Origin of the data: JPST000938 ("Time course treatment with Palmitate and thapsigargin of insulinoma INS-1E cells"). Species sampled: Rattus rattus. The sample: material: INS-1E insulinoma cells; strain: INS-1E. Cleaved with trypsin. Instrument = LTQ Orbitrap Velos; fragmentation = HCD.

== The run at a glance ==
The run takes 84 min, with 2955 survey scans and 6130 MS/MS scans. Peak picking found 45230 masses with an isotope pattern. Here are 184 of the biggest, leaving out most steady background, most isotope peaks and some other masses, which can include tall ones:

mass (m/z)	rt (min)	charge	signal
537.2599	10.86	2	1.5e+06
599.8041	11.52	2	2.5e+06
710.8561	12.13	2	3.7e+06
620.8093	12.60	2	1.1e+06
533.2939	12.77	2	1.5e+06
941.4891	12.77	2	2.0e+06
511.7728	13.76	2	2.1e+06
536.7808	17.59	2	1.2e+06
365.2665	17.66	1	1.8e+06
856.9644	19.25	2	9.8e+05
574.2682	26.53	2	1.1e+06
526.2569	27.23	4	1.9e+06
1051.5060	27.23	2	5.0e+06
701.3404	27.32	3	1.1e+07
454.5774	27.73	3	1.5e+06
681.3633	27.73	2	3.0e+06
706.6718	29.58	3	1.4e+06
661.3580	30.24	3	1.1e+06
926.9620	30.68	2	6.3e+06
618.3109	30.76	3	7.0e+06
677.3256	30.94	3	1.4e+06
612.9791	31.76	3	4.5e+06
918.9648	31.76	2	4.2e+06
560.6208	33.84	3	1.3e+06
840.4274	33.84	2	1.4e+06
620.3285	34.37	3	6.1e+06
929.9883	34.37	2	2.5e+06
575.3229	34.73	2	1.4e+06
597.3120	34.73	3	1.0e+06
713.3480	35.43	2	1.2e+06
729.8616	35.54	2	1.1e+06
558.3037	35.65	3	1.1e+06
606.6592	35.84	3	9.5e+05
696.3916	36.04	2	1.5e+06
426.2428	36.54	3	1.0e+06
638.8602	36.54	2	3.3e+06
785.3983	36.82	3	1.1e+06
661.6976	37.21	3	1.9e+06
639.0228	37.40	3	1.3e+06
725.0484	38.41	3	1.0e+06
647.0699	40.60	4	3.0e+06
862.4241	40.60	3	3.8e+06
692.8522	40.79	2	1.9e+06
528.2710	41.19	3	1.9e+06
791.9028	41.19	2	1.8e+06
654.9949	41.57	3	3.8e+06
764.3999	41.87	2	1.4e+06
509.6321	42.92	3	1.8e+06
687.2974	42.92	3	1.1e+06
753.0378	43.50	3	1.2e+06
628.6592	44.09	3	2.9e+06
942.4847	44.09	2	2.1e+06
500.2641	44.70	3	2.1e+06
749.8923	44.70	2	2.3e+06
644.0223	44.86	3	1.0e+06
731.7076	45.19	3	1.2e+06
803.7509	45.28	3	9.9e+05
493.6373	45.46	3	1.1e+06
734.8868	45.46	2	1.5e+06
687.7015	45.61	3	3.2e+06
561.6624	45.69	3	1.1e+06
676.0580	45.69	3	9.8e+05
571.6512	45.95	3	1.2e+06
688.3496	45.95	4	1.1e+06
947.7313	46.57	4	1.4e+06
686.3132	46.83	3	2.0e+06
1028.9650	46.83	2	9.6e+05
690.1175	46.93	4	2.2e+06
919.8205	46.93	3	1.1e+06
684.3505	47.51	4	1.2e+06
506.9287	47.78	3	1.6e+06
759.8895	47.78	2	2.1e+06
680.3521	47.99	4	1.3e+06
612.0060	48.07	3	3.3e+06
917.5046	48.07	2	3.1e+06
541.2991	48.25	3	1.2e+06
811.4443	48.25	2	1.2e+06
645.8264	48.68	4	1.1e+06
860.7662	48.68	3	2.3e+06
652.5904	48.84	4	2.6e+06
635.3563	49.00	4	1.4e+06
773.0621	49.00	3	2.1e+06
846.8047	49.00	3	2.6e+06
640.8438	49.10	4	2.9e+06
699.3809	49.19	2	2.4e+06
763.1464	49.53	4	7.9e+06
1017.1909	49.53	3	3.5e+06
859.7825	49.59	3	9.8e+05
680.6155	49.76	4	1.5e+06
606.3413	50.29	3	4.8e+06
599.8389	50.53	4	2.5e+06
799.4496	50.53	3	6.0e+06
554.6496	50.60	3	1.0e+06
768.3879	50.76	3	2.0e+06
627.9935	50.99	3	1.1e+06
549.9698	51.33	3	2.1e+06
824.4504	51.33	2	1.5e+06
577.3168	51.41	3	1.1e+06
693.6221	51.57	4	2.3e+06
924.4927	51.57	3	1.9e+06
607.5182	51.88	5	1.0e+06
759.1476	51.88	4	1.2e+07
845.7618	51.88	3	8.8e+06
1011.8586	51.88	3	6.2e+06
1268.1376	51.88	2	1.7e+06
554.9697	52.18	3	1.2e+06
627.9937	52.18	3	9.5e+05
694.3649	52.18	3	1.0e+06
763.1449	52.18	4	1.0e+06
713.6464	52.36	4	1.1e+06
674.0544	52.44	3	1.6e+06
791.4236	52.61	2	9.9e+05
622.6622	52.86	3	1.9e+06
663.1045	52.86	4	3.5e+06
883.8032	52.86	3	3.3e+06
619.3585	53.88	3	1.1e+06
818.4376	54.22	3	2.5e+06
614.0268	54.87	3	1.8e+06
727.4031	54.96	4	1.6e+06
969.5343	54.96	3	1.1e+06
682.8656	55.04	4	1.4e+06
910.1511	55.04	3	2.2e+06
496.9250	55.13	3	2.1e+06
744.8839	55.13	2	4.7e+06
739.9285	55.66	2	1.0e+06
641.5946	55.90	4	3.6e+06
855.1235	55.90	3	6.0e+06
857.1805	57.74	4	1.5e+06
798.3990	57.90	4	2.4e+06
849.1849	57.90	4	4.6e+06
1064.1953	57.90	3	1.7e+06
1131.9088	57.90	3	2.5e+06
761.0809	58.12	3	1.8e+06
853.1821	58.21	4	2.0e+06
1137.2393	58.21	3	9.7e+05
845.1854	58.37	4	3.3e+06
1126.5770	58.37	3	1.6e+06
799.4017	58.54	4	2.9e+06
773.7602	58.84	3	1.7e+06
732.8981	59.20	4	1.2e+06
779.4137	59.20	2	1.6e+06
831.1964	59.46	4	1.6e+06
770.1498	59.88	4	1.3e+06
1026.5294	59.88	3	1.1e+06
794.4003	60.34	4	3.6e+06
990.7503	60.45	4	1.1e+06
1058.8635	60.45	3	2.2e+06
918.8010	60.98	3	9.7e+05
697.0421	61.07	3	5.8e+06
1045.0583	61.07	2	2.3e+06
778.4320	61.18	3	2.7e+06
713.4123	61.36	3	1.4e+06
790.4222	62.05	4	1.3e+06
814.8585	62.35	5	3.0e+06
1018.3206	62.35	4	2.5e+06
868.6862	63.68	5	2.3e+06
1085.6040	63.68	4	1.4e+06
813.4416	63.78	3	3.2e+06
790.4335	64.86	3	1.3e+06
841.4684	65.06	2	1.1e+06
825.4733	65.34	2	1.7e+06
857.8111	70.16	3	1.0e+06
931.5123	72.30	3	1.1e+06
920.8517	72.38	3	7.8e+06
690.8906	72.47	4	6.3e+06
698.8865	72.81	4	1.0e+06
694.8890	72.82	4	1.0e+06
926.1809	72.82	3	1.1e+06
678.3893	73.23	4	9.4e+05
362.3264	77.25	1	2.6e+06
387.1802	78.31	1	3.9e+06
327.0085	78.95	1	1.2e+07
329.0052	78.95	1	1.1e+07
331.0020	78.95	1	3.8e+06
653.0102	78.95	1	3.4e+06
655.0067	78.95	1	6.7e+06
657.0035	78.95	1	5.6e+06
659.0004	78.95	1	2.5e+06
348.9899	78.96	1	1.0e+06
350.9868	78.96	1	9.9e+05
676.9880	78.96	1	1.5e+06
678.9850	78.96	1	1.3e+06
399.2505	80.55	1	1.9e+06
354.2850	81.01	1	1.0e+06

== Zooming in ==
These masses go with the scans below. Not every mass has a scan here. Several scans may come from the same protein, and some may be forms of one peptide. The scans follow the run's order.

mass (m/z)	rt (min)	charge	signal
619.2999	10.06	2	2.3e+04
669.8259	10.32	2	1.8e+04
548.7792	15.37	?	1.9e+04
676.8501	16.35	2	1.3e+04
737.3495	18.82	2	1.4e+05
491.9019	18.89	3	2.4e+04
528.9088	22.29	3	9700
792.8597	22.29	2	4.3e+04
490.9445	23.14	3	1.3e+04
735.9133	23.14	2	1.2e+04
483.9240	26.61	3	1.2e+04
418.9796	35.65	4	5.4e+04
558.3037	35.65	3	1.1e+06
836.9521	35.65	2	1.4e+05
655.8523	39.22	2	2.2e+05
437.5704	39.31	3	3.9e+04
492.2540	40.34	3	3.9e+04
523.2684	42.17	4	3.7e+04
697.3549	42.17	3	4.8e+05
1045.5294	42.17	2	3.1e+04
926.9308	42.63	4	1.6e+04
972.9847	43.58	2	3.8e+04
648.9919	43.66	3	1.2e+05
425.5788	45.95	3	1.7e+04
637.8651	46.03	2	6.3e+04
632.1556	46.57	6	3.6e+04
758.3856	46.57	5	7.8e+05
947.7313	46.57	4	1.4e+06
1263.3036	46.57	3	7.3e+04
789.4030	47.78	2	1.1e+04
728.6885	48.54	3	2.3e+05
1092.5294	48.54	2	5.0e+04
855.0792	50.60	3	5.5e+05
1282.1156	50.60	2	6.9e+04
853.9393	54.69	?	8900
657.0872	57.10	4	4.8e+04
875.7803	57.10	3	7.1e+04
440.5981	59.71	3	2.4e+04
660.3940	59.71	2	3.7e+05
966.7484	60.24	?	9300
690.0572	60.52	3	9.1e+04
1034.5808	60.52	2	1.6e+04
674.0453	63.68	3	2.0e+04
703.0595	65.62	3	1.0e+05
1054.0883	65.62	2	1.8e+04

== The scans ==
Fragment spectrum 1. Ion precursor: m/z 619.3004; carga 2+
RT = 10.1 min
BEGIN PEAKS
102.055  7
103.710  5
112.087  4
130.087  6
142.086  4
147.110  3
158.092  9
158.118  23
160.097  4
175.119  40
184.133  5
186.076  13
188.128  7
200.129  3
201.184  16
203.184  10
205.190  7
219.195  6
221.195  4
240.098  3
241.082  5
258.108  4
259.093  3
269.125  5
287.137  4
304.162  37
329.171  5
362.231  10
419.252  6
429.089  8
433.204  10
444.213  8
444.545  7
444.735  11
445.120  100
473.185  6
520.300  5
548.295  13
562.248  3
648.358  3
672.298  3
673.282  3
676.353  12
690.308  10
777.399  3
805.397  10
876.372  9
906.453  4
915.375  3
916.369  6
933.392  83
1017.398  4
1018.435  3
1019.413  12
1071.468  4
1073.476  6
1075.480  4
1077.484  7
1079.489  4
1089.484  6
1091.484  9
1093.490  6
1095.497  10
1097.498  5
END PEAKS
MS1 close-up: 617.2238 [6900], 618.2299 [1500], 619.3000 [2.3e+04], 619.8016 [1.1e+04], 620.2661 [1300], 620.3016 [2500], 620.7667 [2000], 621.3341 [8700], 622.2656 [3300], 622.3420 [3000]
Possible sequences:
1) (itraq8)-GGEQEEER | 0.99
Protein: Nuclear migration protein nudC (Nudc, Q63525, Rattus norvegicus)
Ion assignments:
175.119 → y1
304.162 → y2
433.204 → y3
562.248 → y4
690.308 → y5
876.372 → y7
362.231 → b1
419.252 → b2
548.295 → b3
676.353 → b4
805.397 → b5
158.092 → y1-17
287.137 → y2-17
672.298 → y5-18
673.282 → y5-17
520.300 → a3
648.358 → a4
777.399 → a5
102.055 → immonium E
112.087 → immonium R-17

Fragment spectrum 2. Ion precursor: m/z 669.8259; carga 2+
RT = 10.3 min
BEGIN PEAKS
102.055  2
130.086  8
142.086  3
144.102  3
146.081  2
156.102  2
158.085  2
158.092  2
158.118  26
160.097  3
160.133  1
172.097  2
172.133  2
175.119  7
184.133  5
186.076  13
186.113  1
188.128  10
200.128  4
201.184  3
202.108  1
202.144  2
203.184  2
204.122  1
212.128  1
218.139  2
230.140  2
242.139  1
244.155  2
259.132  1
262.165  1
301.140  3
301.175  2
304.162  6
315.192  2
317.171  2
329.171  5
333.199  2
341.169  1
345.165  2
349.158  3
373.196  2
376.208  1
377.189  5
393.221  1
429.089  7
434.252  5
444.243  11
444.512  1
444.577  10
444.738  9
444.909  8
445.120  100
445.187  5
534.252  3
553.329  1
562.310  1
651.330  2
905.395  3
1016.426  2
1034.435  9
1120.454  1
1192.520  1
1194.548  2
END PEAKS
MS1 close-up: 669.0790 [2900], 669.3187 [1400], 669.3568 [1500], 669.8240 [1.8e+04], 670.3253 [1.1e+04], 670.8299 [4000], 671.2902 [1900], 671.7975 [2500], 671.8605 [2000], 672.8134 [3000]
Possible sequences:
1) (itraq8)-EQNETEER | 0.90
Protein: Zinc finger protein 638 (Zfp638, A0ABK0LYF2, Rattus norvegicus)
Ion assignments:
175.119 → y1
304.162 → y2
534.252 → y4
905.395 → y7
434.252 → b1
562.310 → b2
158.092 → y1-17
102.055 → immonium E

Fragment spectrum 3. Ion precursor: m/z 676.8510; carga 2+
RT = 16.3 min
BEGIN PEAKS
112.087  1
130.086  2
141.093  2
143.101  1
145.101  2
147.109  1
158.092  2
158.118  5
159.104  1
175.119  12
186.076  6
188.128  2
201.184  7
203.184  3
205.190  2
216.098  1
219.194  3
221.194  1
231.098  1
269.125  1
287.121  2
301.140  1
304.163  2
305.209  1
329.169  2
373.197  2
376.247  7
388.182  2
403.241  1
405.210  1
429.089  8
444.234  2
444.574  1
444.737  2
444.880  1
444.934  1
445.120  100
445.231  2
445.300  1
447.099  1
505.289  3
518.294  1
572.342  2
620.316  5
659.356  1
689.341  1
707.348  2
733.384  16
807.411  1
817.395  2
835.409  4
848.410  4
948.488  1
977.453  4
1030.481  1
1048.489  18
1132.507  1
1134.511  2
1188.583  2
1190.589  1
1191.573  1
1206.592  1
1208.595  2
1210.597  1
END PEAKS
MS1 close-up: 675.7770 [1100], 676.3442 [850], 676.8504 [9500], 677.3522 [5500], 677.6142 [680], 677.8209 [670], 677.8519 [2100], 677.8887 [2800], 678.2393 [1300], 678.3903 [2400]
Possible sequences:
1) (itraq8)-AEEGGLSTER | 0.70
2) (itraq8)-AEEGGSLTER | 0.20
The order of two neighbouring residues is in doubt.
Protein: Spermatogenesis associated glutamate (E)-rich protein 4C like 3 (Speer4cl3, F1LX92, Rattus norvegicus), if the peptide is right
Ion assignments for the leading candidate:
175.119 → y1
304.163 → y2
405.210 → y3
848.410 → y8
977.453 → y9
376.247 → b1
505.289 → b2
948.488 → b7
158.092 → y1-17
388.182 → y3-17
112.087 → immonium R-17
305.209 → cleaved tag

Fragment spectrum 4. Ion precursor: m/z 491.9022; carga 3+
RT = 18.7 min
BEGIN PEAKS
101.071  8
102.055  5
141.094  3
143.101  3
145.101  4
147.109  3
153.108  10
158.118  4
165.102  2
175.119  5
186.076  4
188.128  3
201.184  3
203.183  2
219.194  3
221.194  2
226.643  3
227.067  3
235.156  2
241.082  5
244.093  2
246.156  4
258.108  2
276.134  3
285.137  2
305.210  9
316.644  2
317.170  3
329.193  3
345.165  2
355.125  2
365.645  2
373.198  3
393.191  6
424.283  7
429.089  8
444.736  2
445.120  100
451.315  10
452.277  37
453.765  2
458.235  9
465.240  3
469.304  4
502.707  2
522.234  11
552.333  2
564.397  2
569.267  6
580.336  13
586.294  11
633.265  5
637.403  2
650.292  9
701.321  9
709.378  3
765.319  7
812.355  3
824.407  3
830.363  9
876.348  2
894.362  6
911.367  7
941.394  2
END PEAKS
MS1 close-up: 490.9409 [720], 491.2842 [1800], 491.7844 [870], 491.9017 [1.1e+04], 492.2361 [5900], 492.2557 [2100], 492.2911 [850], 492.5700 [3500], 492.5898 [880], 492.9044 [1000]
Possible sequences:
1) (itraq8)-FQEDQEM(ox)AR | 0.99
Protein: Ribosome quality control complex subunit TCF25 (Tcf25, A0A8I6ASZ5, Rattus norvegicus)
Ion assignments:
175.119 → y1
246.156 → y2
393.191 → y3
522.234 → y4
650.292 → y5
765.319 → y6
894.362 → y7
452.277 → b1
580.336 → b2
709.378 → b3
824.407 → b4
329.193 → y3-64
458.235 → y4-64
586.294 → y5-64
633.265 → y5-17
316.644 → y5-18^2
701.321 → y6-64
830.363 → y7-64
876.348 → y7-18
502.707 → y8-18^2
424.283 → a1
101.071 → immonium Q
102.055 → immonium E
305.210 → cleaved tag

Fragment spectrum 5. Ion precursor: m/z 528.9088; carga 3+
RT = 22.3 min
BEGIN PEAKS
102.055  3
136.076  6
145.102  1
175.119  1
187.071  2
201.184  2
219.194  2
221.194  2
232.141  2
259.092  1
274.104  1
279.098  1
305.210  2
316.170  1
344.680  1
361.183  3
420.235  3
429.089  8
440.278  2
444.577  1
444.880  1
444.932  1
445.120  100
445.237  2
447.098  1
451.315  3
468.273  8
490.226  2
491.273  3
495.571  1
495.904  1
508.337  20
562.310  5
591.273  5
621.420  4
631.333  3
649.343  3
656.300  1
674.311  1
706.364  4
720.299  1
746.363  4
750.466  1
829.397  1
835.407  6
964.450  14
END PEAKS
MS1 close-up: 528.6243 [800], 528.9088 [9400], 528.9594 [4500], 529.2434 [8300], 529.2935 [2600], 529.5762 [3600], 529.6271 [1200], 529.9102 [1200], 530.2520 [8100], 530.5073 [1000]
Possible sequences:
1) (itraq8)-YYDTM(ox)TEEGR | 0.99
Protein: Sodium/potassium/calcium exchanger 2 (Slc24a2, O54701, Rattus norvegicus)
Ion assignments:
175.119 → y1
232.141 → y2
361.183 → y3
490.226 → y4
591.273 → y5
468.273 → b1
631.333 → b2
746.363 → b3
674.311 → y6-64
720.299 → y6-18
829.397 → b4-18
440.278 → a1
102.055 → immonium E
136.076 → immonium Y
305.210 → cleaved tag

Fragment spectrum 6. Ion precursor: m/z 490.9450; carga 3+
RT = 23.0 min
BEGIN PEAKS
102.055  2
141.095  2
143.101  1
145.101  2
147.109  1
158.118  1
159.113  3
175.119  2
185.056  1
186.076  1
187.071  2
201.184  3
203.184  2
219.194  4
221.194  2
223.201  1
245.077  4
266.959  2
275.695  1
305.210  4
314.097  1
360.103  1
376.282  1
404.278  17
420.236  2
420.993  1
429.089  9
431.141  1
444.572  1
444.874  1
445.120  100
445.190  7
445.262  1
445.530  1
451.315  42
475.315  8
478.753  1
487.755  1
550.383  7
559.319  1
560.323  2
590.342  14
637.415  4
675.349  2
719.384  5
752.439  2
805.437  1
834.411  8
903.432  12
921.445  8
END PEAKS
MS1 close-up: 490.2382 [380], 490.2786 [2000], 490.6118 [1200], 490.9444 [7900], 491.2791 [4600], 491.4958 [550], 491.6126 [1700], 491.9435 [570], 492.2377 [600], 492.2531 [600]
Possible sequences:
1) (itraq8)-VADEDSVK(itraq8) | 0.99
Protein: Terminal nucleotidyltransferase 4B (Tent4b, A0ABK0LJG4, Rattus norvegicus)
Ion assignments:
451.315 → y1
550.383 → y2
275.695 → y2^2
637.415 → y3
752.439 → y4
404.278 → b1
475.315 → b2
590.342 → b3
719.384 → b4
834.411 → b5
921.445 → b6
903.432 → b6-18
376.282 → a1
187.071 → AD internal
245.077 → DE internal
360.103 → DED internal
431.141 → ADED internal
102.055 → immonium E
305.210 → cleaved tag

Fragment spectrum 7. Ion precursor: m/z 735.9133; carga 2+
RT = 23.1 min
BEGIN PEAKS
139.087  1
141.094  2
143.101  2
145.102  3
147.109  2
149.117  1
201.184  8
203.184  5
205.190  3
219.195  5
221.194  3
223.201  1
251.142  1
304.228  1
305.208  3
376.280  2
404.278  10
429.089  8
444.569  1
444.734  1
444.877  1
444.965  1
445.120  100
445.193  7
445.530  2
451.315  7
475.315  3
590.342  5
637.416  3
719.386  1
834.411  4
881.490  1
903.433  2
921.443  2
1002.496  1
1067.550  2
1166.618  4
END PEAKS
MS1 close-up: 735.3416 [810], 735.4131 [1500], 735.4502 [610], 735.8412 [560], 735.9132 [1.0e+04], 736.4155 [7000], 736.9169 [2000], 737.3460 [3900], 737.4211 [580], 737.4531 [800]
The same neutral mass as scan 6, at another charge and at about the same time. Shared peaks include scan 6's b1, b2, b3, b4, b5, b6, y1 and y3.
Possible sequences:
1) (itraq8)-VADEDSVK(itraq8) | 0.99
Protein: Terminal nucleotidyltransferase 4B (Tent4b, A0ABK0LJG4, Rattus norvegicus)
Ion assignments:
451.315 → y1
637.416 → y3
881.490 → y5
1067.550 → y7
404.278 → b1
475.315 → b2
590.342 → b3
719.386 → b4
834.411 → b5
921.443 → b6
903.433 → b6-18
1002.496 → b7-18
376.280 → a1
305.208 → cleaved tag

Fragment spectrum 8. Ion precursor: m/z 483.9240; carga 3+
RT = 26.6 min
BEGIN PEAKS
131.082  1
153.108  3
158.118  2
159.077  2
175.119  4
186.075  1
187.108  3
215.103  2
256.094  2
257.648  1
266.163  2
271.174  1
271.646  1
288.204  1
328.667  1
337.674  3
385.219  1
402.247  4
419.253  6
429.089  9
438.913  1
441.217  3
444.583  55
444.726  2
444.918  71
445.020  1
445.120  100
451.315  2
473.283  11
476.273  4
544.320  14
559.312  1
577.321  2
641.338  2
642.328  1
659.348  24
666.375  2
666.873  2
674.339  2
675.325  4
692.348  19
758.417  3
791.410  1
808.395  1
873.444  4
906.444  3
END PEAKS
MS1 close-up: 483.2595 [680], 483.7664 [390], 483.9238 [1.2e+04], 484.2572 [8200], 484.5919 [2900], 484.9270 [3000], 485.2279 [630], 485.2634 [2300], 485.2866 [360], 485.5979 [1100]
Possible sequences:
1) (itraq8)-NGTDVDAANLR | 0.99
Protein: Caspase-3 (Casp3, P55213, Rattus norvegicus)
Ion assignments:
175.119 → y1
288.204 → y2
402.247 → y3
473.283 → y4
544.320 → y5
659.348 → y6
758.417 → y7
873.444 → y8
419.253 → b1
476.273 → b2
577.321 → b3
692.348 → b4
791.410 → b5
906.444 → b6
271.174 → y2-17
385.219 → y3-17
641.338 → y6-18
642.328 → y6-17
559.312 → b3-18
674.339 → b4-18
675.325 → b4-17

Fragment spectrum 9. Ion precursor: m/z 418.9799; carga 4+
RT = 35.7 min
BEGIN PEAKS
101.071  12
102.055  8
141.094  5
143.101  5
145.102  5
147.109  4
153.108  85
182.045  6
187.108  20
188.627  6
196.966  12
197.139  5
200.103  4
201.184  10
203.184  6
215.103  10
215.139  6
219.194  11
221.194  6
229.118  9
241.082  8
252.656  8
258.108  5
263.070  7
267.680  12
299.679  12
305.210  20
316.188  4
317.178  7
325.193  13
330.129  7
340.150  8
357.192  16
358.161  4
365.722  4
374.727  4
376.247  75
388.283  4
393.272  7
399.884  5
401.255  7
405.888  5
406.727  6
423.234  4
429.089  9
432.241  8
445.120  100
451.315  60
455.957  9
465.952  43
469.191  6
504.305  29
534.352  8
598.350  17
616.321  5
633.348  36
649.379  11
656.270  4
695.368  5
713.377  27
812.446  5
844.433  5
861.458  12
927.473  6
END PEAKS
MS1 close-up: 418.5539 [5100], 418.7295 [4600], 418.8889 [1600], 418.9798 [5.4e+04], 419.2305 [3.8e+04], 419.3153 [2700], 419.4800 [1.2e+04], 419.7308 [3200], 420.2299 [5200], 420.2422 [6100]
Possible sequences:
1) (itraq8)-AQELDVDM(ox)K(itraq8) | 0.99
Protein: NADH dehydrogenase [ubiquinone] iron-sulfur protein 8, mitochondrial (Ndufs8, A0A8I6AL00, Rattus norvegicus)
Ion assignments:
451.315 → y1
598.350 → y2
299.679 → y2^2
713.377 → y3
357.192 → y3^2
812.446 → y4
406.727 → y4^2
927.473 → y5
376.247 → b1
504.305 → b2
633.348 → b3
861.458 → b5
534.352 → y2-64
267.680 → y2-64^2
649.379 → y3-64
695.368 → y3-18
325.193 → y3-64^2
374.727 → y4-64^2
616.321 → b3-17
844.433 → b5-17
330.129 → DVD internal
340.150 → ELD-18 internal
358.161 → ELD internal
101.071 → immonium Q
102.055 → immonium E
305.210 → cleaved tag

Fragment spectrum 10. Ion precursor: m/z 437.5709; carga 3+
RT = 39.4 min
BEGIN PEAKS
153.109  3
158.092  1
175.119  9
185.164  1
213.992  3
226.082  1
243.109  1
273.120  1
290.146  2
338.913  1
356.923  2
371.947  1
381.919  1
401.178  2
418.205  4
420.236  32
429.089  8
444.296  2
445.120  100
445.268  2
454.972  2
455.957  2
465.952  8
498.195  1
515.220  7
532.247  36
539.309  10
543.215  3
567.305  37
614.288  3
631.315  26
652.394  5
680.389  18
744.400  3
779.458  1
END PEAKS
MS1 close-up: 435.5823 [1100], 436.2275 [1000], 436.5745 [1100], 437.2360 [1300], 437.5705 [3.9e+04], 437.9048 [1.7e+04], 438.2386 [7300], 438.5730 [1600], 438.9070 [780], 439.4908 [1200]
Possible sequences:
1) (itraq8)-DFLVNQDR | 0.99
Protein: LRP chaperone MESD (Mesd, Q5U2R7, Rattus norvegicus)
Ion assignments:
175.119 → y1
290.146 → y2
418.205 → y3
532.247 → y4
631.315 → y5
744.400 → y6
420.236 → b1
567.305 → b2
680.389 → b3
779.458 → b4
158.092 → y1-17
273.120 → y2-17
401.178 → y3-17
515.220 → y4-17
614.288 → y5-17
539.309 → a2
652.394 → a3
243.109 → NQ internal

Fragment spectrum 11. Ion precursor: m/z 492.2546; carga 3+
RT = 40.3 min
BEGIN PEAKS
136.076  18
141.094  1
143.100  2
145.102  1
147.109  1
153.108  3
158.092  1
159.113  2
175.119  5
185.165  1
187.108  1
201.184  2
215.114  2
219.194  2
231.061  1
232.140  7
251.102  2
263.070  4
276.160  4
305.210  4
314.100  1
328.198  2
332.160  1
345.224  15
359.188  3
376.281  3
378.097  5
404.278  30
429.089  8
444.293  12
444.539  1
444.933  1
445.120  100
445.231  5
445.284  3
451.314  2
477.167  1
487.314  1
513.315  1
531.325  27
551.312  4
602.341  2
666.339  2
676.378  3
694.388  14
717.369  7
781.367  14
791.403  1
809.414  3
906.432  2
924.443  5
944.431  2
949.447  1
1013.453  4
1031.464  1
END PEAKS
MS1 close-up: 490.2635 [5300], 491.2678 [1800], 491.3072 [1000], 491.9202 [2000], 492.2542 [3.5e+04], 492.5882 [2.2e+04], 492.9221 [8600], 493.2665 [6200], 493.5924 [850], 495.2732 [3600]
Possible sequences:
1) (itraq8)-VM(ox)DDYSVIGR | 0.99
Protein: Selenocysteine-specific elongation factor (Eefsec, A0A8I6AN39, Rattus norvegicus)
Ion assignments:
175.119 → y1
232.140 → y2
345.224 → y3
444.293 → y4
531.325 → y5
694.388 → y6
809.414 → y7
924.443 → y8
404.278 → b1
551.312 → b2
666.339 → b3
781.367 → b4
944.431 → b5
1031.464 → b6
158.092 → y1-17
215.114 → y2-17
328.198 → y3-17
513.315 → y5-18
676.378 → y6-18
791.403 → y7-18
906.432 → y8-18
487.314 → b2-64
602.341 → b3-64
717.369 → b4-64
1013.453 → b6-18
376.281 → a1
159.113 → SV-28 internal
187.108 → SV internal
231.061 → DD internal
251.102 → YS internal
263.070 → M(ox)D internal
378.097 → M(ox)DD internal
136.076 → immonium Y
305.210 → cleaved tag

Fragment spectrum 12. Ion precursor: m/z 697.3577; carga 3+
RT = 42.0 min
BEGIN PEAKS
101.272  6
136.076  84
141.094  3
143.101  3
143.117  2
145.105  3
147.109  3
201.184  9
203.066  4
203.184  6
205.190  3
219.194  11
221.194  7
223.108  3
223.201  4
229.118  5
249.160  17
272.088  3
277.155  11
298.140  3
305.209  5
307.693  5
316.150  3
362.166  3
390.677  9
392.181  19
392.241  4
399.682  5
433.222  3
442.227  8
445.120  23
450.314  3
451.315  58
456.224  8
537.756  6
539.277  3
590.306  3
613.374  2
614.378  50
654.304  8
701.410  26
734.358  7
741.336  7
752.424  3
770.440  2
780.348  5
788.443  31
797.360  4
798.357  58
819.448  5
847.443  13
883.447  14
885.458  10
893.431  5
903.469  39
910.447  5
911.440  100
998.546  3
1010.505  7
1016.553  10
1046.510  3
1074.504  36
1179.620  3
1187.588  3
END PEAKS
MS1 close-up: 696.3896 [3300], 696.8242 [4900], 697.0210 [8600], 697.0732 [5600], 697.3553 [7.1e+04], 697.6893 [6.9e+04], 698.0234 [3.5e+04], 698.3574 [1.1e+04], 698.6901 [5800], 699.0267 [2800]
Possible sequences:
1) (itraq8)-SM(ox)DSGIYLDSSYK(itraq8) | 0.99
Protein: Caspase-3 (Casp3, P55213, Rattus norvegicus)
Ion assignments:
451.315 → y1
614.378 → y2
307.693 → y2^2
701.410 → y3
788.443 → y4
903.469 → y5
1016.553 → y6
1179.620 → y7
590.306 → y7^2
392.241 → b1
539.277 → b2
654.304 → b3
741.336 → b4
798.357 → b5
911.440 → b6
1074.504 → b7
1187.588 → b8
770.440 → y4-18
885.458 → y5-18
998.546 → y6-18
734.358 → b5-64
780.348 → b5-18
847.443 → b6-64
893.431 → b6-18
1010.505 → b7-64
883.447 → a6
1046.510 → a7
203.066 → DS internal
229.118 → LD internal
249.160 → IY-28 internal
277.155 → IY internal
298.140 → LDS-18 internal
316.150 → LDS internal
392.181 → YLD internal
136.076 → immonium Y
305.209 → cleaved tag

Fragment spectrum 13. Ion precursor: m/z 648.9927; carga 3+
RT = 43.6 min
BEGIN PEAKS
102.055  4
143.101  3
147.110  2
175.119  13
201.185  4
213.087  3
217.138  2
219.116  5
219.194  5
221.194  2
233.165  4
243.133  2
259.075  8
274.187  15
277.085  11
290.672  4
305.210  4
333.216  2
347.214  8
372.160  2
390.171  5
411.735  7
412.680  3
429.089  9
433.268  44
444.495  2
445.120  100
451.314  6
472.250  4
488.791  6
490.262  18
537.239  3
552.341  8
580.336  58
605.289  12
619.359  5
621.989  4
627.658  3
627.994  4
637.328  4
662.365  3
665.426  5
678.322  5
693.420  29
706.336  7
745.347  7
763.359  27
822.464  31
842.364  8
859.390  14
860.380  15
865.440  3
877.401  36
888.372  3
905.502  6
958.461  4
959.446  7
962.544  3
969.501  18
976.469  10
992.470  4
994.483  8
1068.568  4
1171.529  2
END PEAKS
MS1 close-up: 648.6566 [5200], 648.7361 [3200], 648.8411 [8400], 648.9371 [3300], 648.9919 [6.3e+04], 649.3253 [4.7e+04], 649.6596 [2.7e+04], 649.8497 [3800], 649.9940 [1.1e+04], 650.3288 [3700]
Possible sequences:
1) (itraq8)-QFIEM(ox)VNGTDSEVR | 0.99
Protein: RAN binding protein 9 (Ranbp9, A0A8I5Y176, Rattus norvegicus)
Ion assignments:
175.119 → y1
274.187 → y2
490.262 → y4
605.289 → y5
706.336 → y6
763.359 → y7
877.401 → y8
976.469 → y9
433.268 → b1
580.336 → b2
693.420 → b3
822.464 → b4
969.501 → b5
1068.568 → b6
472.250 → y4-18
745.347 → y7-18
859.390 → y8-18
860.380 → y8-17
958.461 → y9-18
959.446 → y9-17
905.502 → b5-64
552.341 → a2
665.426 → a3
627.658 → parent-64^3
243.133 → IE internal
259.075 → EM(ox)-18 internal
277.085 → EM(ox) internal
372.160 → IEM(ox)-18 internal
390.171 → IEM(ox) internal
537.239 → FIEM(ox) internal
102.055 → immonium E
305.210 → cleaved tag
627.994 → parent-64^3 13C

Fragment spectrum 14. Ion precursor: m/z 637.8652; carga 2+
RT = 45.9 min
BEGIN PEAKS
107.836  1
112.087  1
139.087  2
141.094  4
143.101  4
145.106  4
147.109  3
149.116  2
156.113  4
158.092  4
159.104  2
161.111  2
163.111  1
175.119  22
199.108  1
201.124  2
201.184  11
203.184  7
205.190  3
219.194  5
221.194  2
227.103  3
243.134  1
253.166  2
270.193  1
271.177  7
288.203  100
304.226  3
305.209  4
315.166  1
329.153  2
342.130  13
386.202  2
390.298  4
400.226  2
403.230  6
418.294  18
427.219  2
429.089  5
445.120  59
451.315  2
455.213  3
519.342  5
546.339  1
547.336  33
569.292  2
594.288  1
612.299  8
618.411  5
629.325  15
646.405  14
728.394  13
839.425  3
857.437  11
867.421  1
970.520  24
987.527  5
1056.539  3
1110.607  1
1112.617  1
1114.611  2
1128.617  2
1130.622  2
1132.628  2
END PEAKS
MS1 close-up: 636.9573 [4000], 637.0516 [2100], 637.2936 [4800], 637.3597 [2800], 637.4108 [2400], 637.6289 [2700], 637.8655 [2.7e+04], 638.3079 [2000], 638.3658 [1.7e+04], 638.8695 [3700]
Possible sequences:
1) (itraq8)-LEVPEDIR | 0.90
2) (itraq8)-LEVPEDLR | 0.10
I/L variants: identical fragment masses.
Protein: Fragile X messenger ribonucleoprotein 1 (Fmr1, Q80WE1, Rattus norvegicus)
Ion assignments for the leading candidate:
175.119 → y1
288.203 → y2
403.230 → y3
629.325 → y5
315.166 → y5^2
728.394 → y6
857.437 → y7
418.294 → b1
547.336 → b2
646.405 → b3
987.527 → b6
158.092 → y1-17
270.193 → y2-18
271.177 → y2-17
386.202 → y3-17
612.299 → y5-17
839.425 → y7-18
390.298 → a1
519.342 → a2
618.411 → a3
199.108 → PE-28 internal
227.103 → PE internal
342.130 → PED internal
455.213 → EVPE internal
112.087 → immonium R-17
305.209 → cleaved tag

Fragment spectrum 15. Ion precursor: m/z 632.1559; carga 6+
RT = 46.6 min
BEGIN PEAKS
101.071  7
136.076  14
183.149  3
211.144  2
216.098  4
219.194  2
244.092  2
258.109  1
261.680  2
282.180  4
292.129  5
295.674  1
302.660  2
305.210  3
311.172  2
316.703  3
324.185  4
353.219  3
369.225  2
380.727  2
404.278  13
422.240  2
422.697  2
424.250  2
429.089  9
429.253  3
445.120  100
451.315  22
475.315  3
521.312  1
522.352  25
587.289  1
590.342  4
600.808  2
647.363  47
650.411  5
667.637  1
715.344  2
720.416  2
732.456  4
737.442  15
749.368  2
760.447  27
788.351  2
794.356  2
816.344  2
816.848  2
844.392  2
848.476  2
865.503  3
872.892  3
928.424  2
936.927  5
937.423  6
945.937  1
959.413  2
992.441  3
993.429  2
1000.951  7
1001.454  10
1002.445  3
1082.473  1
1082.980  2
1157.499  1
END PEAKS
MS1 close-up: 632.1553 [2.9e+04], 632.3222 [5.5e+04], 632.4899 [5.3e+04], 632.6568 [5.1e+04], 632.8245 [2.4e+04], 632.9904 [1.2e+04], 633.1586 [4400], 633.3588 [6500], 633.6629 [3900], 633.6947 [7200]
Possible sequences:
1) (itraq8)-VADGLPLAASM(ox)QEDEQSGRDLQQYQSQAK(itraq8) | 0.90
Protein: Vesicle-trafficking protein SEC22b (Sec22b, Q4KM74, Rattus norvegicus)
Ion assignments:
451.315 → y1
522.352 → y2
261.680 → y2^2
650.411 → y3
737.442 → y4
369.225 → y4^2
865.503 → y5
404.278 → b1
475.315 → b2
590.342 → b3
647.363 → b4
760.447 → b5
720.416 → y4-17
848.476 → y5-17
424.250 → y5-18^2
732.456 → a5
183.149 → LP-28 internal
211.144 → LP internal
216.098 → QS internal
244.092 → ADG internal
258.109 → QE internal
282.180 → PLA internal
292.129 → QY internal
353.219 → PLAA internal
587.289 → PLAASM(ox) internal
101.071 → immonium Q
136.076 → immonium Y
305.210 → cleaved tag

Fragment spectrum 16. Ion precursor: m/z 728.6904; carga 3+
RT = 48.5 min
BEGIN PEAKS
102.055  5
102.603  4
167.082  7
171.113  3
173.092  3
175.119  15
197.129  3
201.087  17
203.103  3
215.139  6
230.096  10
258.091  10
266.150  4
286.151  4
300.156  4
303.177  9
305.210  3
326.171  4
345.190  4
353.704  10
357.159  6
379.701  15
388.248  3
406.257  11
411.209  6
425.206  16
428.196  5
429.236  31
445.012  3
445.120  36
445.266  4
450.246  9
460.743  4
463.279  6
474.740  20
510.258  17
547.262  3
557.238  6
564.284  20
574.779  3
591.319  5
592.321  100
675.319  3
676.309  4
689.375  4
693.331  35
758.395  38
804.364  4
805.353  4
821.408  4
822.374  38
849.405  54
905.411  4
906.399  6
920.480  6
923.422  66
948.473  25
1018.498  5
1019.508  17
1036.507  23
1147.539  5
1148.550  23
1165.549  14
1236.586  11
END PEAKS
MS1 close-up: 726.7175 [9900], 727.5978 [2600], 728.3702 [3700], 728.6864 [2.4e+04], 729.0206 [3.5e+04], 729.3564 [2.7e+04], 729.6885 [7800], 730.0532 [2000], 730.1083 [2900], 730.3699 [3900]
Possible sequences:
1) (itraq8)-TGEPC(cam)VAELTEENFQR | 0.99
Protein: ELKS/RAB6-interacting/CAST family member 1 (Erc1, A0A8I6GKZ4, Rattus norvegicus)
Ion assignments:
175.119 → y1
303.177 → y2
450.246 → y3
564.284 → y4
693.331 → y5
822.374 → y6
923.422 → y7
1036.507 → y8
1165.549 → y9
1236.586 → y10
406.257 → b1
463.279 → b2
592.321 → b3
689.375 → b4
849.405 → b5
948.473 → b6
1019.508 → b7
1148.550 → b8
286.151 → y2-17
547.262 → y4-17
675.319 → y5-18
676.309 → y5-17
804.364 → y6-18
805.353 → y6-17
905.411 → y7-18
906.399 → y7-17
1018.498 → y8-18
1147.539 → y9-18
445.266 → b2-18
821.408 → a5
920.480 → a6
171.113 → VA internal
173.092 → AE-28 internal
197.129 → LT-18 internal
201.087 → AE internal
215.139 → LT internal
230.096 → PC(cam)-28 internal
258.091 → PC(cam) internal
300.156 → VAE internal
357.159 → PC(cam)V internal
428.196 → PC(cam)VA internal
557.238 → PC(cam)VAE internal
102.055 → immonium E
305.210 → cleaved tag

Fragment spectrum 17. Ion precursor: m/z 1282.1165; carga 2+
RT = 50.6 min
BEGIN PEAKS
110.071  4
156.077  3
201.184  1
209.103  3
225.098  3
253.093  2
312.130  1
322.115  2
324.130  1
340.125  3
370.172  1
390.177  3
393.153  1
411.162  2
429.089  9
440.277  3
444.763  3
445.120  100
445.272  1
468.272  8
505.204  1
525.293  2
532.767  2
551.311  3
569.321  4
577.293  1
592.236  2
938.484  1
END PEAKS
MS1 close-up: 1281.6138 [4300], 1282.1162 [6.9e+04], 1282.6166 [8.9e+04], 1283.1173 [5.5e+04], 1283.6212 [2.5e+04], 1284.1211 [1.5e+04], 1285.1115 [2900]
Possible sequences:
1) (itraq8)-YTPSGQSGAAASESLFISN(deam)HAY | 0.90
Protein: Fructose-bisphosphate aldolase A (Aldoa, P05065, Rattus norvegicus)
Ion assignments:
390.177 → y3
505.204 → y4
592.236 → y5
468.272 → b1
569.321 → b2
938.484 → b6
551.311 → b2-18
440.277 → a1
110.071 → immonium H

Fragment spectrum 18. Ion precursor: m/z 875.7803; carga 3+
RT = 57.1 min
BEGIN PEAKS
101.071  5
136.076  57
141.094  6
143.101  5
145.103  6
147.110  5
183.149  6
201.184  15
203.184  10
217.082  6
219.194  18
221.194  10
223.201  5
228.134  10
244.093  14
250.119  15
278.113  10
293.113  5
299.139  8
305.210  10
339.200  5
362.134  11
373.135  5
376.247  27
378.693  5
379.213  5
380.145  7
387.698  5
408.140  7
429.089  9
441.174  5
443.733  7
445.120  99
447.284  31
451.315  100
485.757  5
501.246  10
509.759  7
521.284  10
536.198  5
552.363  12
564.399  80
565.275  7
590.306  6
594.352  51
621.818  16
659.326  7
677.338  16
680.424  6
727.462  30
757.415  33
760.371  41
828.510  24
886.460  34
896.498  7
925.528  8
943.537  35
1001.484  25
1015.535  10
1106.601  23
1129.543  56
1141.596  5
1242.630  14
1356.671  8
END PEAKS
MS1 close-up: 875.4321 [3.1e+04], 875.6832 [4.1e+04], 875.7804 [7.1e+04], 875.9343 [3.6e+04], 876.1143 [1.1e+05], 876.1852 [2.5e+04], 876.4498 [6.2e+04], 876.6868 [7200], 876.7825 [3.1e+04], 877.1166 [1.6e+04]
Possible sequences:
1) (itraq8)-AAFYEDQINYYDTYIK(itraq8) | 0.99
Protein: IQ motif containing GTPase activating protein 2 (Iqgap2, A0A8I6AM38, Rattus norvegicus)
Ion assignments:
451.315 → y1
564.399 → y2
727.462 → y3
828.510 → y4
943.537 → y5
1106.601 → y6
376.247 → b1
447.284 → b2
594.352 → b3
757.415 → b4
886.460 → b5
1001.484 → b6
1129.543 → b7
1242.630 → b8
1356.671 → b9
925.528 → y5-18
217.082 → DT internal
228.134 → IN internal
244.093 → DQ internal
250.119 → NY-28 internal
278.113 → NY internal
293.113 → YE internal
362.134 → YDT-18 internal
373.135 → EDQ internal
380.145 → YDT internal
408.140 → YED internal
441.174 → NYY internal
536.198 → YEDQ internal
101.071 → immonium Q
136.076 → immonium Y
305.210 → cleaved tag

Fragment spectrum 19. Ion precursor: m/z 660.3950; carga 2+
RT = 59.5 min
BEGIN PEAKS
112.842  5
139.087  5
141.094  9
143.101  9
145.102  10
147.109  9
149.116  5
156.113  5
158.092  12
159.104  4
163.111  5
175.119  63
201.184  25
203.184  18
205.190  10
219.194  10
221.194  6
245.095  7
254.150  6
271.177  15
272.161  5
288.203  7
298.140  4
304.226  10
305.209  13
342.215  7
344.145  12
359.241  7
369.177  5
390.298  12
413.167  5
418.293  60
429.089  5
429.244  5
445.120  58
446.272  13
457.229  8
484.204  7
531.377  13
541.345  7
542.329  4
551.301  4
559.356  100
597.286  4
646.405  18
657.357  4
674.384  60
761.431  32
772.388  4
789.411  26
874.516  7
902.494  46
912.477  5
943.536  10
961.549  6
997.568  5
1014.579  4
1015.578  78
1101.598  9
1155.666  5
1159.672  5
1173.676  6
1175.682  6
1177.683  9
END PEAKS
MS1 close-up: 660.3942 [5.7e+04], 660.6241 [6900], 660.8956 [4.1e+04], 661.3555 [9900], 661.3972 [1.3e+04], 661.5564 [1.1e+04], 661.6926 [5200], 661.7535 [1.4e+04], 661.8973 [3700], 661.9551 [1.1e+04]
Possible sequences:
1) (itraq8)-LLDDLSALR | 0.99
Protein: Nuclear mitotic apparatus protein 1 (Numa1, F1LW91, Rattus norvegicus)
Ion assignments:
175.119 → y1
288.203 → y2
359.241 → y3
446.272 → y4
559.356 → y5
674.384 → y6
789.411 → y7
902.494 → y8
418.293 → b1
531.377 → b2
646.405 → b3
761.431 → b4
874.516 → b5
961.549 → b6
158.092 → y1-17
271.177 → y2-17
342.215 → y3-17
429.244 → y4-17
541.345 → y5-18
542.329 → y5-17
657.357 → y6-17
772.388 → y7-17
943.536 → b6-18
1014.579 → b7-18
390.298 → a1
254.150 → LSA-18 internal
272.161 → LSA internal
344.145 → LDD internal
457.229 → LDDL internal
305.209 → cleaved tag

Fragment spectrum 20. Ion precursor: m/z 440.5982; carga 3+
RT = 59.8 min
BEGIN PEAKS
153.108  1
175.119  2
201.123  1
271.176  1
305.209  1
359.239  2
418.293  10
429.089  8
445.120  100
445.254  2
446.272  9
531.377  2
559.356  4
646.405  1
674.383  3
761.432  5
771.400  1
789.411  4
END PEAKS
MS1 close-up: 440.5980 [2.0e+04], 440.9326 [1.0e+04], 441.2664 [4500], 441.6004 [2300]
The same neutral mass as scan 19, in a different charge state and at about the same time. Shared peaks include that scan's b3, b4, y1, y3, y4, y5, y6 and y7.
Possible sequences:
1) (itraq8)-LLDDLSALR | 0.99
Protein: Nuclear mitotic apparatus protein 1 (Numa1, F1LW91, Rattus norvegicus)
Ion assignments:
175.119 → y1
359.239 → y3
446.272 → y4
559.356 → y5
674.383 → y6
789.411 → y7
418.293 → b1
531.377 → b2
646.405 → b3
761.432 → b4
271.176 → y2-17
771.400 → y7-18
305.209 → cleaved tag

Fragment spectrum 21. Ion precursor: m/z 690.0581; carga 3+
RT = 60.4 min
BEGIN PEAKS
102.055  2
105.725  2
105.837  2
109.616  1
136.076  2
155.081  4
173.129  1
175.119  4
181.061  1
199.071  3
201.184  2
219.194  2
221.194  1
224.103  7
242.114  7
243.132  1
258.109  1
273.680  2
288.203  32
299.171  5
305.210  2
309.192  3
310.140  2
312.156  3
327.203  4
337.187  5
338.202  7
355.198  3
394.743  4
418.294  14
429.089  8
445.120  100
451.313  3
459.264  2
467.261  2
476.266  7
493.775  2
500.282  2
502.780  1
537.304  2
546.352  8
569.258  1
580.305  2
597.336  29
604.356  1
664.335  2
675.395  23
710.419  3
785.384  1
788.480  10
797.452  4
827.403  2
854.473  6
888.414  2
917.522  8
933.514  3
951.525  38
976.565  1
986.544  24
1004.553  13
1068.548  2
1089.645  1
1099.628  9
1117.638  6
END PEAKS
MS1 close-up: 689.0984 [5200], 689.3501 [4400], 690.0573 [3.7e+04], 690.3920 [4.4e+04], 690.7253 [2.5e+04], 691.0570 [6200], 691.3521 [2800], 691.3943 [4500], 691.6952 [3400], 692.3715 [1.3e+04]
Possible sequences:
1) (itraq8)-IQELESLPGSLPPDLR | 0.99
Protein: SWI/SNF-related matrix-associated actin-dependent regulator of chromatin a2 (Smarca2, Q6DUH4, Rattus norvegicus)
Ion assignments:
175.119 → y1
288.203 → y2
500.282 → y4
597.336 → y5
299.171 → y5^2
710.419 → y6
797.452 → y7
854.473 → y8
951.525 → y9
476.266 → y9^2
418.294 → b1
546.352 → b2
675.395 → b3
788.480 → b4
917.522 → b5
1004.553 → b6
1117.638 → b7
580.305 → y5-17
933.514 → y9-18
467.261 → y9-18^2
986.544 → b6-18
1099.628 → b7-18
976.565 → a6
1089.645 → a7
155.081 → PG internal
224.103 → PGS-18 internal
242.114 → PGS internal
243.132 → EL internal
258.109 → QE internal
310.140 → PPD internal
355.198 → SLPG internal
102.055 → immonium E
305.210 → cleaved tag

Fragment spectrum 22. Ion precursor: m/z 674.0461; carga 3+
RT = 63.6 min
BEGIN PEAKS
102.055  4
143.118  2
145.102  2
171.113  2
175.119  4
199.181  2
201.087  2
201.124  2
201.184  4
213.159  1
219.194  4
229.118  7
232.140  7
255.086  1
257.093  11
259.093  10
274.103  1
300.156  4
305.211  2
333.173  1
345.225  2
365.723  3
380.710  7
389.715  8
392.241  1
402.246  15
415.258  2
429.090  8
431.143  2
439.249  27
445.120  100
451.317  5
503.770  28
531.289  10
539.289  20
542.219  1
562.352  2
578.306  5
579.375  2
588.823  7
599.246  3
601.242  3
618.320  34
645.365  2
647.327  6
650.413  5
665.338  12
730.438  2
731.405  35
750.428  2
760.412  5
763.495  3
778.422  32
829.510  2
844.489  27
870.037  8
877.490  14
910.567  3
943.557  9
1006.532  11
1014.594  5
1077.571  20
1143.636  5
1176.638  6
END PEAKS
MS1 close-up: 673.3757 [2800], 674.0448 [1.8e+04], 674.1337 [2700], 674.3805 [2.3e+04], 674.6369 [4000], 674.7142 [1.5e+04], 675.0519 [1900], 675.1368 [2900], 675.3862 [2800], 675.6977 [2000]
Possible sequences:
1) (itraq8)-SADSLVEAVLISEGLGR | 0.99
Protein: Voltage-dependent L-type calcium channel subunit alpha-1D (Cacna1d, P27732, Rattus norvegicus)
Ion assignments:
175.119 → y1
232.140 → y2
345.225 → y3
402.246 → y4
531.289 → y5
618.320 → y6
731.405 → y7
844.489 → y8
943.557 → y9
1014.594 → y10
1143.636 → y11
392.241 → b1
578.306 → b3
665.338 → b4
778.422 → b5
877.490 → b6
1006.532 → b7
1077.571 → b8
1176.638 → b9
647.327 → b4-18
760.412 → b5-18
750.428 → a5
143.118 → AV-28 internal
171.113 → AV internal
201.087 → EA internal
201.124 → SL internal
213.159 → LV internal
229.118 → VE internal
274.103 → ADS internal
300.156 → VEA internal
102.055 → immonium E
305.211 → cleaved tag

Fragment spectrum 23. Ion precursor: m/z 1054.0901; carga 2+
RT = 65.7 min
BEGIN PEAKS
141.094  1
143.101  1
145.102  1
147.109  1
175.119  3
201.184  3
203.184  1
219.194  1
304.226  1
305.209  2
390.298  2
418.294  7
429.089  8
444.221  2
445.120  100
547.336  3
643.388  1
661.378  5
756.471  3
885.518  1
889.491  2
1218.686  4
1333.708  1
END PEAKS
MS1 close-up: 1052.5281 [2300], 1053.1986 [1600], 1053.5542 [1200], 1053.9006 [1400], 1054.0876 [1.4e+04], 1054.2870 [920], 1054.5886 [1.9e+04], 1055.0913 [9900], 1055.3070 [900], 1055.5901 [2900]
Possible sequences:
1) (itraq8)-LENIDSFVELGQVALR | 0.99
Protein: Nicastrin (Ncstn, Q8CGU6, Rattus norvegicus)
Ion assignments:
175.119 → y1
643.388 → y6
756.471 → y7
885.518 → y8
1218.686 → y11
1333.708 → y12
418.294 → b1
547.336 → b2
661.378 → b3
889.491 → b5
390.298 → a1
305.209 → cleaved tag

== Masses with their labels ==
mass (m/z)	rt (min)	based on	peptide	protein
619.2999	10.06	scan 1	(itraq8)-GGEQEEER	Nudc
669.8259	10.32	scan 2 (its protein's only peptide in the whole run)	(itraq8)-EQNETEER	Zfp638 (rests on one peptide)
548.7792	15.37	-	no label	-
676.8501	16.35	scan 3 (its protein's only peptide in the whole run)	(itraq8)-AEEGGLSTER (uncertain)	Speer4cl3, if the peptide is right (rests on one peptide)
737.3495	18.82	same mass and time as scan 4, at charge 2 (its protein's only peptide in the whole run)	(itraq8)-FQEDQEM(ox)AR	Tcf25 (rests on one peptide)
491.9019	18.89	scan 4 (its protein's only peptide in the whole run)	(itraq8)-FQEDQEM(ox)AR	Tcf25 (rests on one peptide)
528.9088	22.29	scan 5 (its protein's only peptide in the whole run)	(itraq8)-YYDTM(ox)TEEGR	Slc24a2 (rests on one peptide)
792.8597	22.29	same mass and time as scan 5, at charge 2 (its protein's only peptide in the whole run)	(itraq8)-YYDTM(ox)TEEGR	Slc24a2 (rests on one peptide)
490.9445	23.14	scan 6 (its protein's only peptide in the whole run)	(itraq8)-VADEDSVK(itraq8)	Tent4b (rests on one peptide)
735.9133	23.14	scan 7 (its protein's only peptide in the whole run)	(itraq8)-VADEDSVK(itraq8)	Tent4b (rests on one peptide)
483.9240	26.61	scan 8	(itraq8)-NGTDVDAANLR	Casp3
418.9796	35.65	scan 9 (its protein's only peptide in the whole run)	(itraq8)-AQELDVDM(ox)K(itraq8)	Ndufs8 (rests on one peptide)
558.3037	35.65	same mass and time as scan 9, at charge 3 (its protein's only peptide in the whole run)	(itraq8)-AQELDVDM(ox)K(itraq8)	Ndufs8 (rests on one peptide)
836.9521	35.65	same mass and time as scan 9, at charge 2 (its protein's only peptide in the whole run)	(itraq8)-AQELDVDM(ox)K(itraq8)	Ndufs8 (rests on one peptide)
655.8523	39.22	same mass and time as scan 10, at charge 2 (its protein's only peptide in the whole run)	(itraq8)-DFLVNQDR	Mesd (rests on one peptide)
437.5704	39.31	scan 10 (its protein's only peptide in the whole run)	(itraq8)-DFLVNQDR	Mesd (rests on one peptide)
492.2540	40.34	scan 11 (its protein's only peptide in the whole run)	(itraq8)-VM(ox)DDYSVIGR	Eefsec (rests on one peptide)
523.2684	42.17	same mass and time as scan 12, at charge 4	(itraq8)-SM(ox)DSGIYLDSSYK(itraq8)	Casp3
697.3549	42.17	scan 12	(itraq8)-SM(ox)DSGIYLDSSYK(itraq8)	Casp3
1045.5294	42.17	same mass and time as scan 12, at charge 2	(itraq8)-SM(ox)DSGIYLDSSYK(itraq8)	Casp3
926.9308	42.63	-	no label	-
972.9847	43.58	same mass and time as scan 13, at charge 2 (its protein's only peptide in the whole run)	(itraq8)-QFIEM(ox)VNGTDSEVR	Ranbp9 (rests on one peptide)
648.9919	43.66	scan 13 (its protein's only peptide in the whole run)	(itraq8)-QFIEM(ox)VNGTDSEVR	Ranbp9 (rests on one peptide)
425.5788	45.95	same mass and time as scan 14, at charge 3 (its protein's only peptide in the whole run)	(itraq8)-LEVPEDIR	Fmr1 (rests on one peptide)
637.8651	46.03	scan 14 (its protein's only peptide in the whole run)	(itraq8)-LEVPEDIR	Fmr1 (rests on one peptide)
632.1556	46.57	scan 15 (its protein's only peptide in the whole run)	(itraq8)-VADGLPLAASM(ox)QEDEQSGRDLQQYQSQAK(itraq8)	Sec22b (rests on one peptide)
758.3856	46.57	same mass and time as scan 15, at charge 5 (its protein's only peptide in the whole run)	(itraq8)-VADGLPLAASM(ox)QEDEQSGRDLQQYQSQAK(itraq8)	Sec22b (rests on one peptide)
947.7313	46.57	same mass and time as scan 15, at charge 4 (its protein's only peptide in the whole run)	(itraq8)-VADGLPLAASM(ox)QEDEQSGRDLQQYQSQAK(itraq8)	Sec22b (rests on one peptide)
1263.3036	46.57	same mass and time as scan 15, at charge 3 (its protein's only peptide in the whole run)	(itraq8)-VADGLPLAASM(ox)QEDEQSGRDLQQYQSQAK(itraq8)	Sec22b (rests on one peptide)
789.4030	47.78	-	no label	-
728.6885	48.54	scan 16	(itraq8)-TGEPC(cam)VAELTEENFQR	Erc1
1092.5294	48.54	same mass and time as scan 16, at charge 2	(itraq8)-TGEPC(cam)VAELTEENFQR	Erc1
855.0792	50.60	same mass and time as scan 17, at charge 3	(itraq8)-YTPSGQSGAAASESLFISN(deam)HAY	Aldoa
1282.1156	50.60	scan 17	(itraq8)-YTPSGQSGAAASESLFISN(deam)HAY	Aldoa
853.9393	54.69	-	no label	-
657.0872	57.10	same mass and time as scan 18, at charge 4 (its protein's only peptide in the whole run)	(itraq8)-AAFYEDQINYYDTYIK(itraq8)	Iqgap2 (rests on one peptide)
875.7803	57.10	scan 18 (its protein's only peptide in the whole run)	(itraq8)-AAFYEDQINYYDTYIK(itraq8)	Iqgap2 (rests on one peptide)
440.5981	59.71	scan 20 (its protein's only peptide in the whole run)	(itraq8)-LLDDLSALR	Numa1 (rests on one peptide)
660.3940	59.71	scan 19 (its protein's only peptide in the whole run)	(itraq8)-LLDDLSALR	Numa1 (rests on one peptide)
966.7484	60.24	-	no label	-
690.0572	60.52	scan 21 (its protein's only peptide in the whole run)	(itraq8)-IQELESLPGSLPPDLR	Smarca2 (rests on one peptide)
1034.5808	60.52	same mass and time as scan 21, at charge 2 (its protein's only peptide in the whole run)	(itraq8)-IQELESLPGSLPPDLR	Smarca2 (rests on one peptide)
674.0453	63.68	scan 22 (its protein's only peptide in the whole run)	(itraq8)-SADSLVEAVLISEGLGR	Cacna1d (rests on one peptide)
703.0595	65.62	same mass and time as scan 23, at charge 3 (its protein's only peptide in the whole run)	(itraq8)-LENIDSFVELGQVALR	Ncstn (rests on one peptide)
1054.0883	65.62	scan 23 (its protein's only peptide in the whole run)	(itraq8)-LENIDSFVELGQVALR	Ncstn (rests on one peptide)

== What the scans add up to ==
- Scans 8 and 12: 2 peptides of Caspase-3 (Casp3, P55213, Rattus norvegicus). These scans cover residues 26-38 and 65-75 of its 277 residues.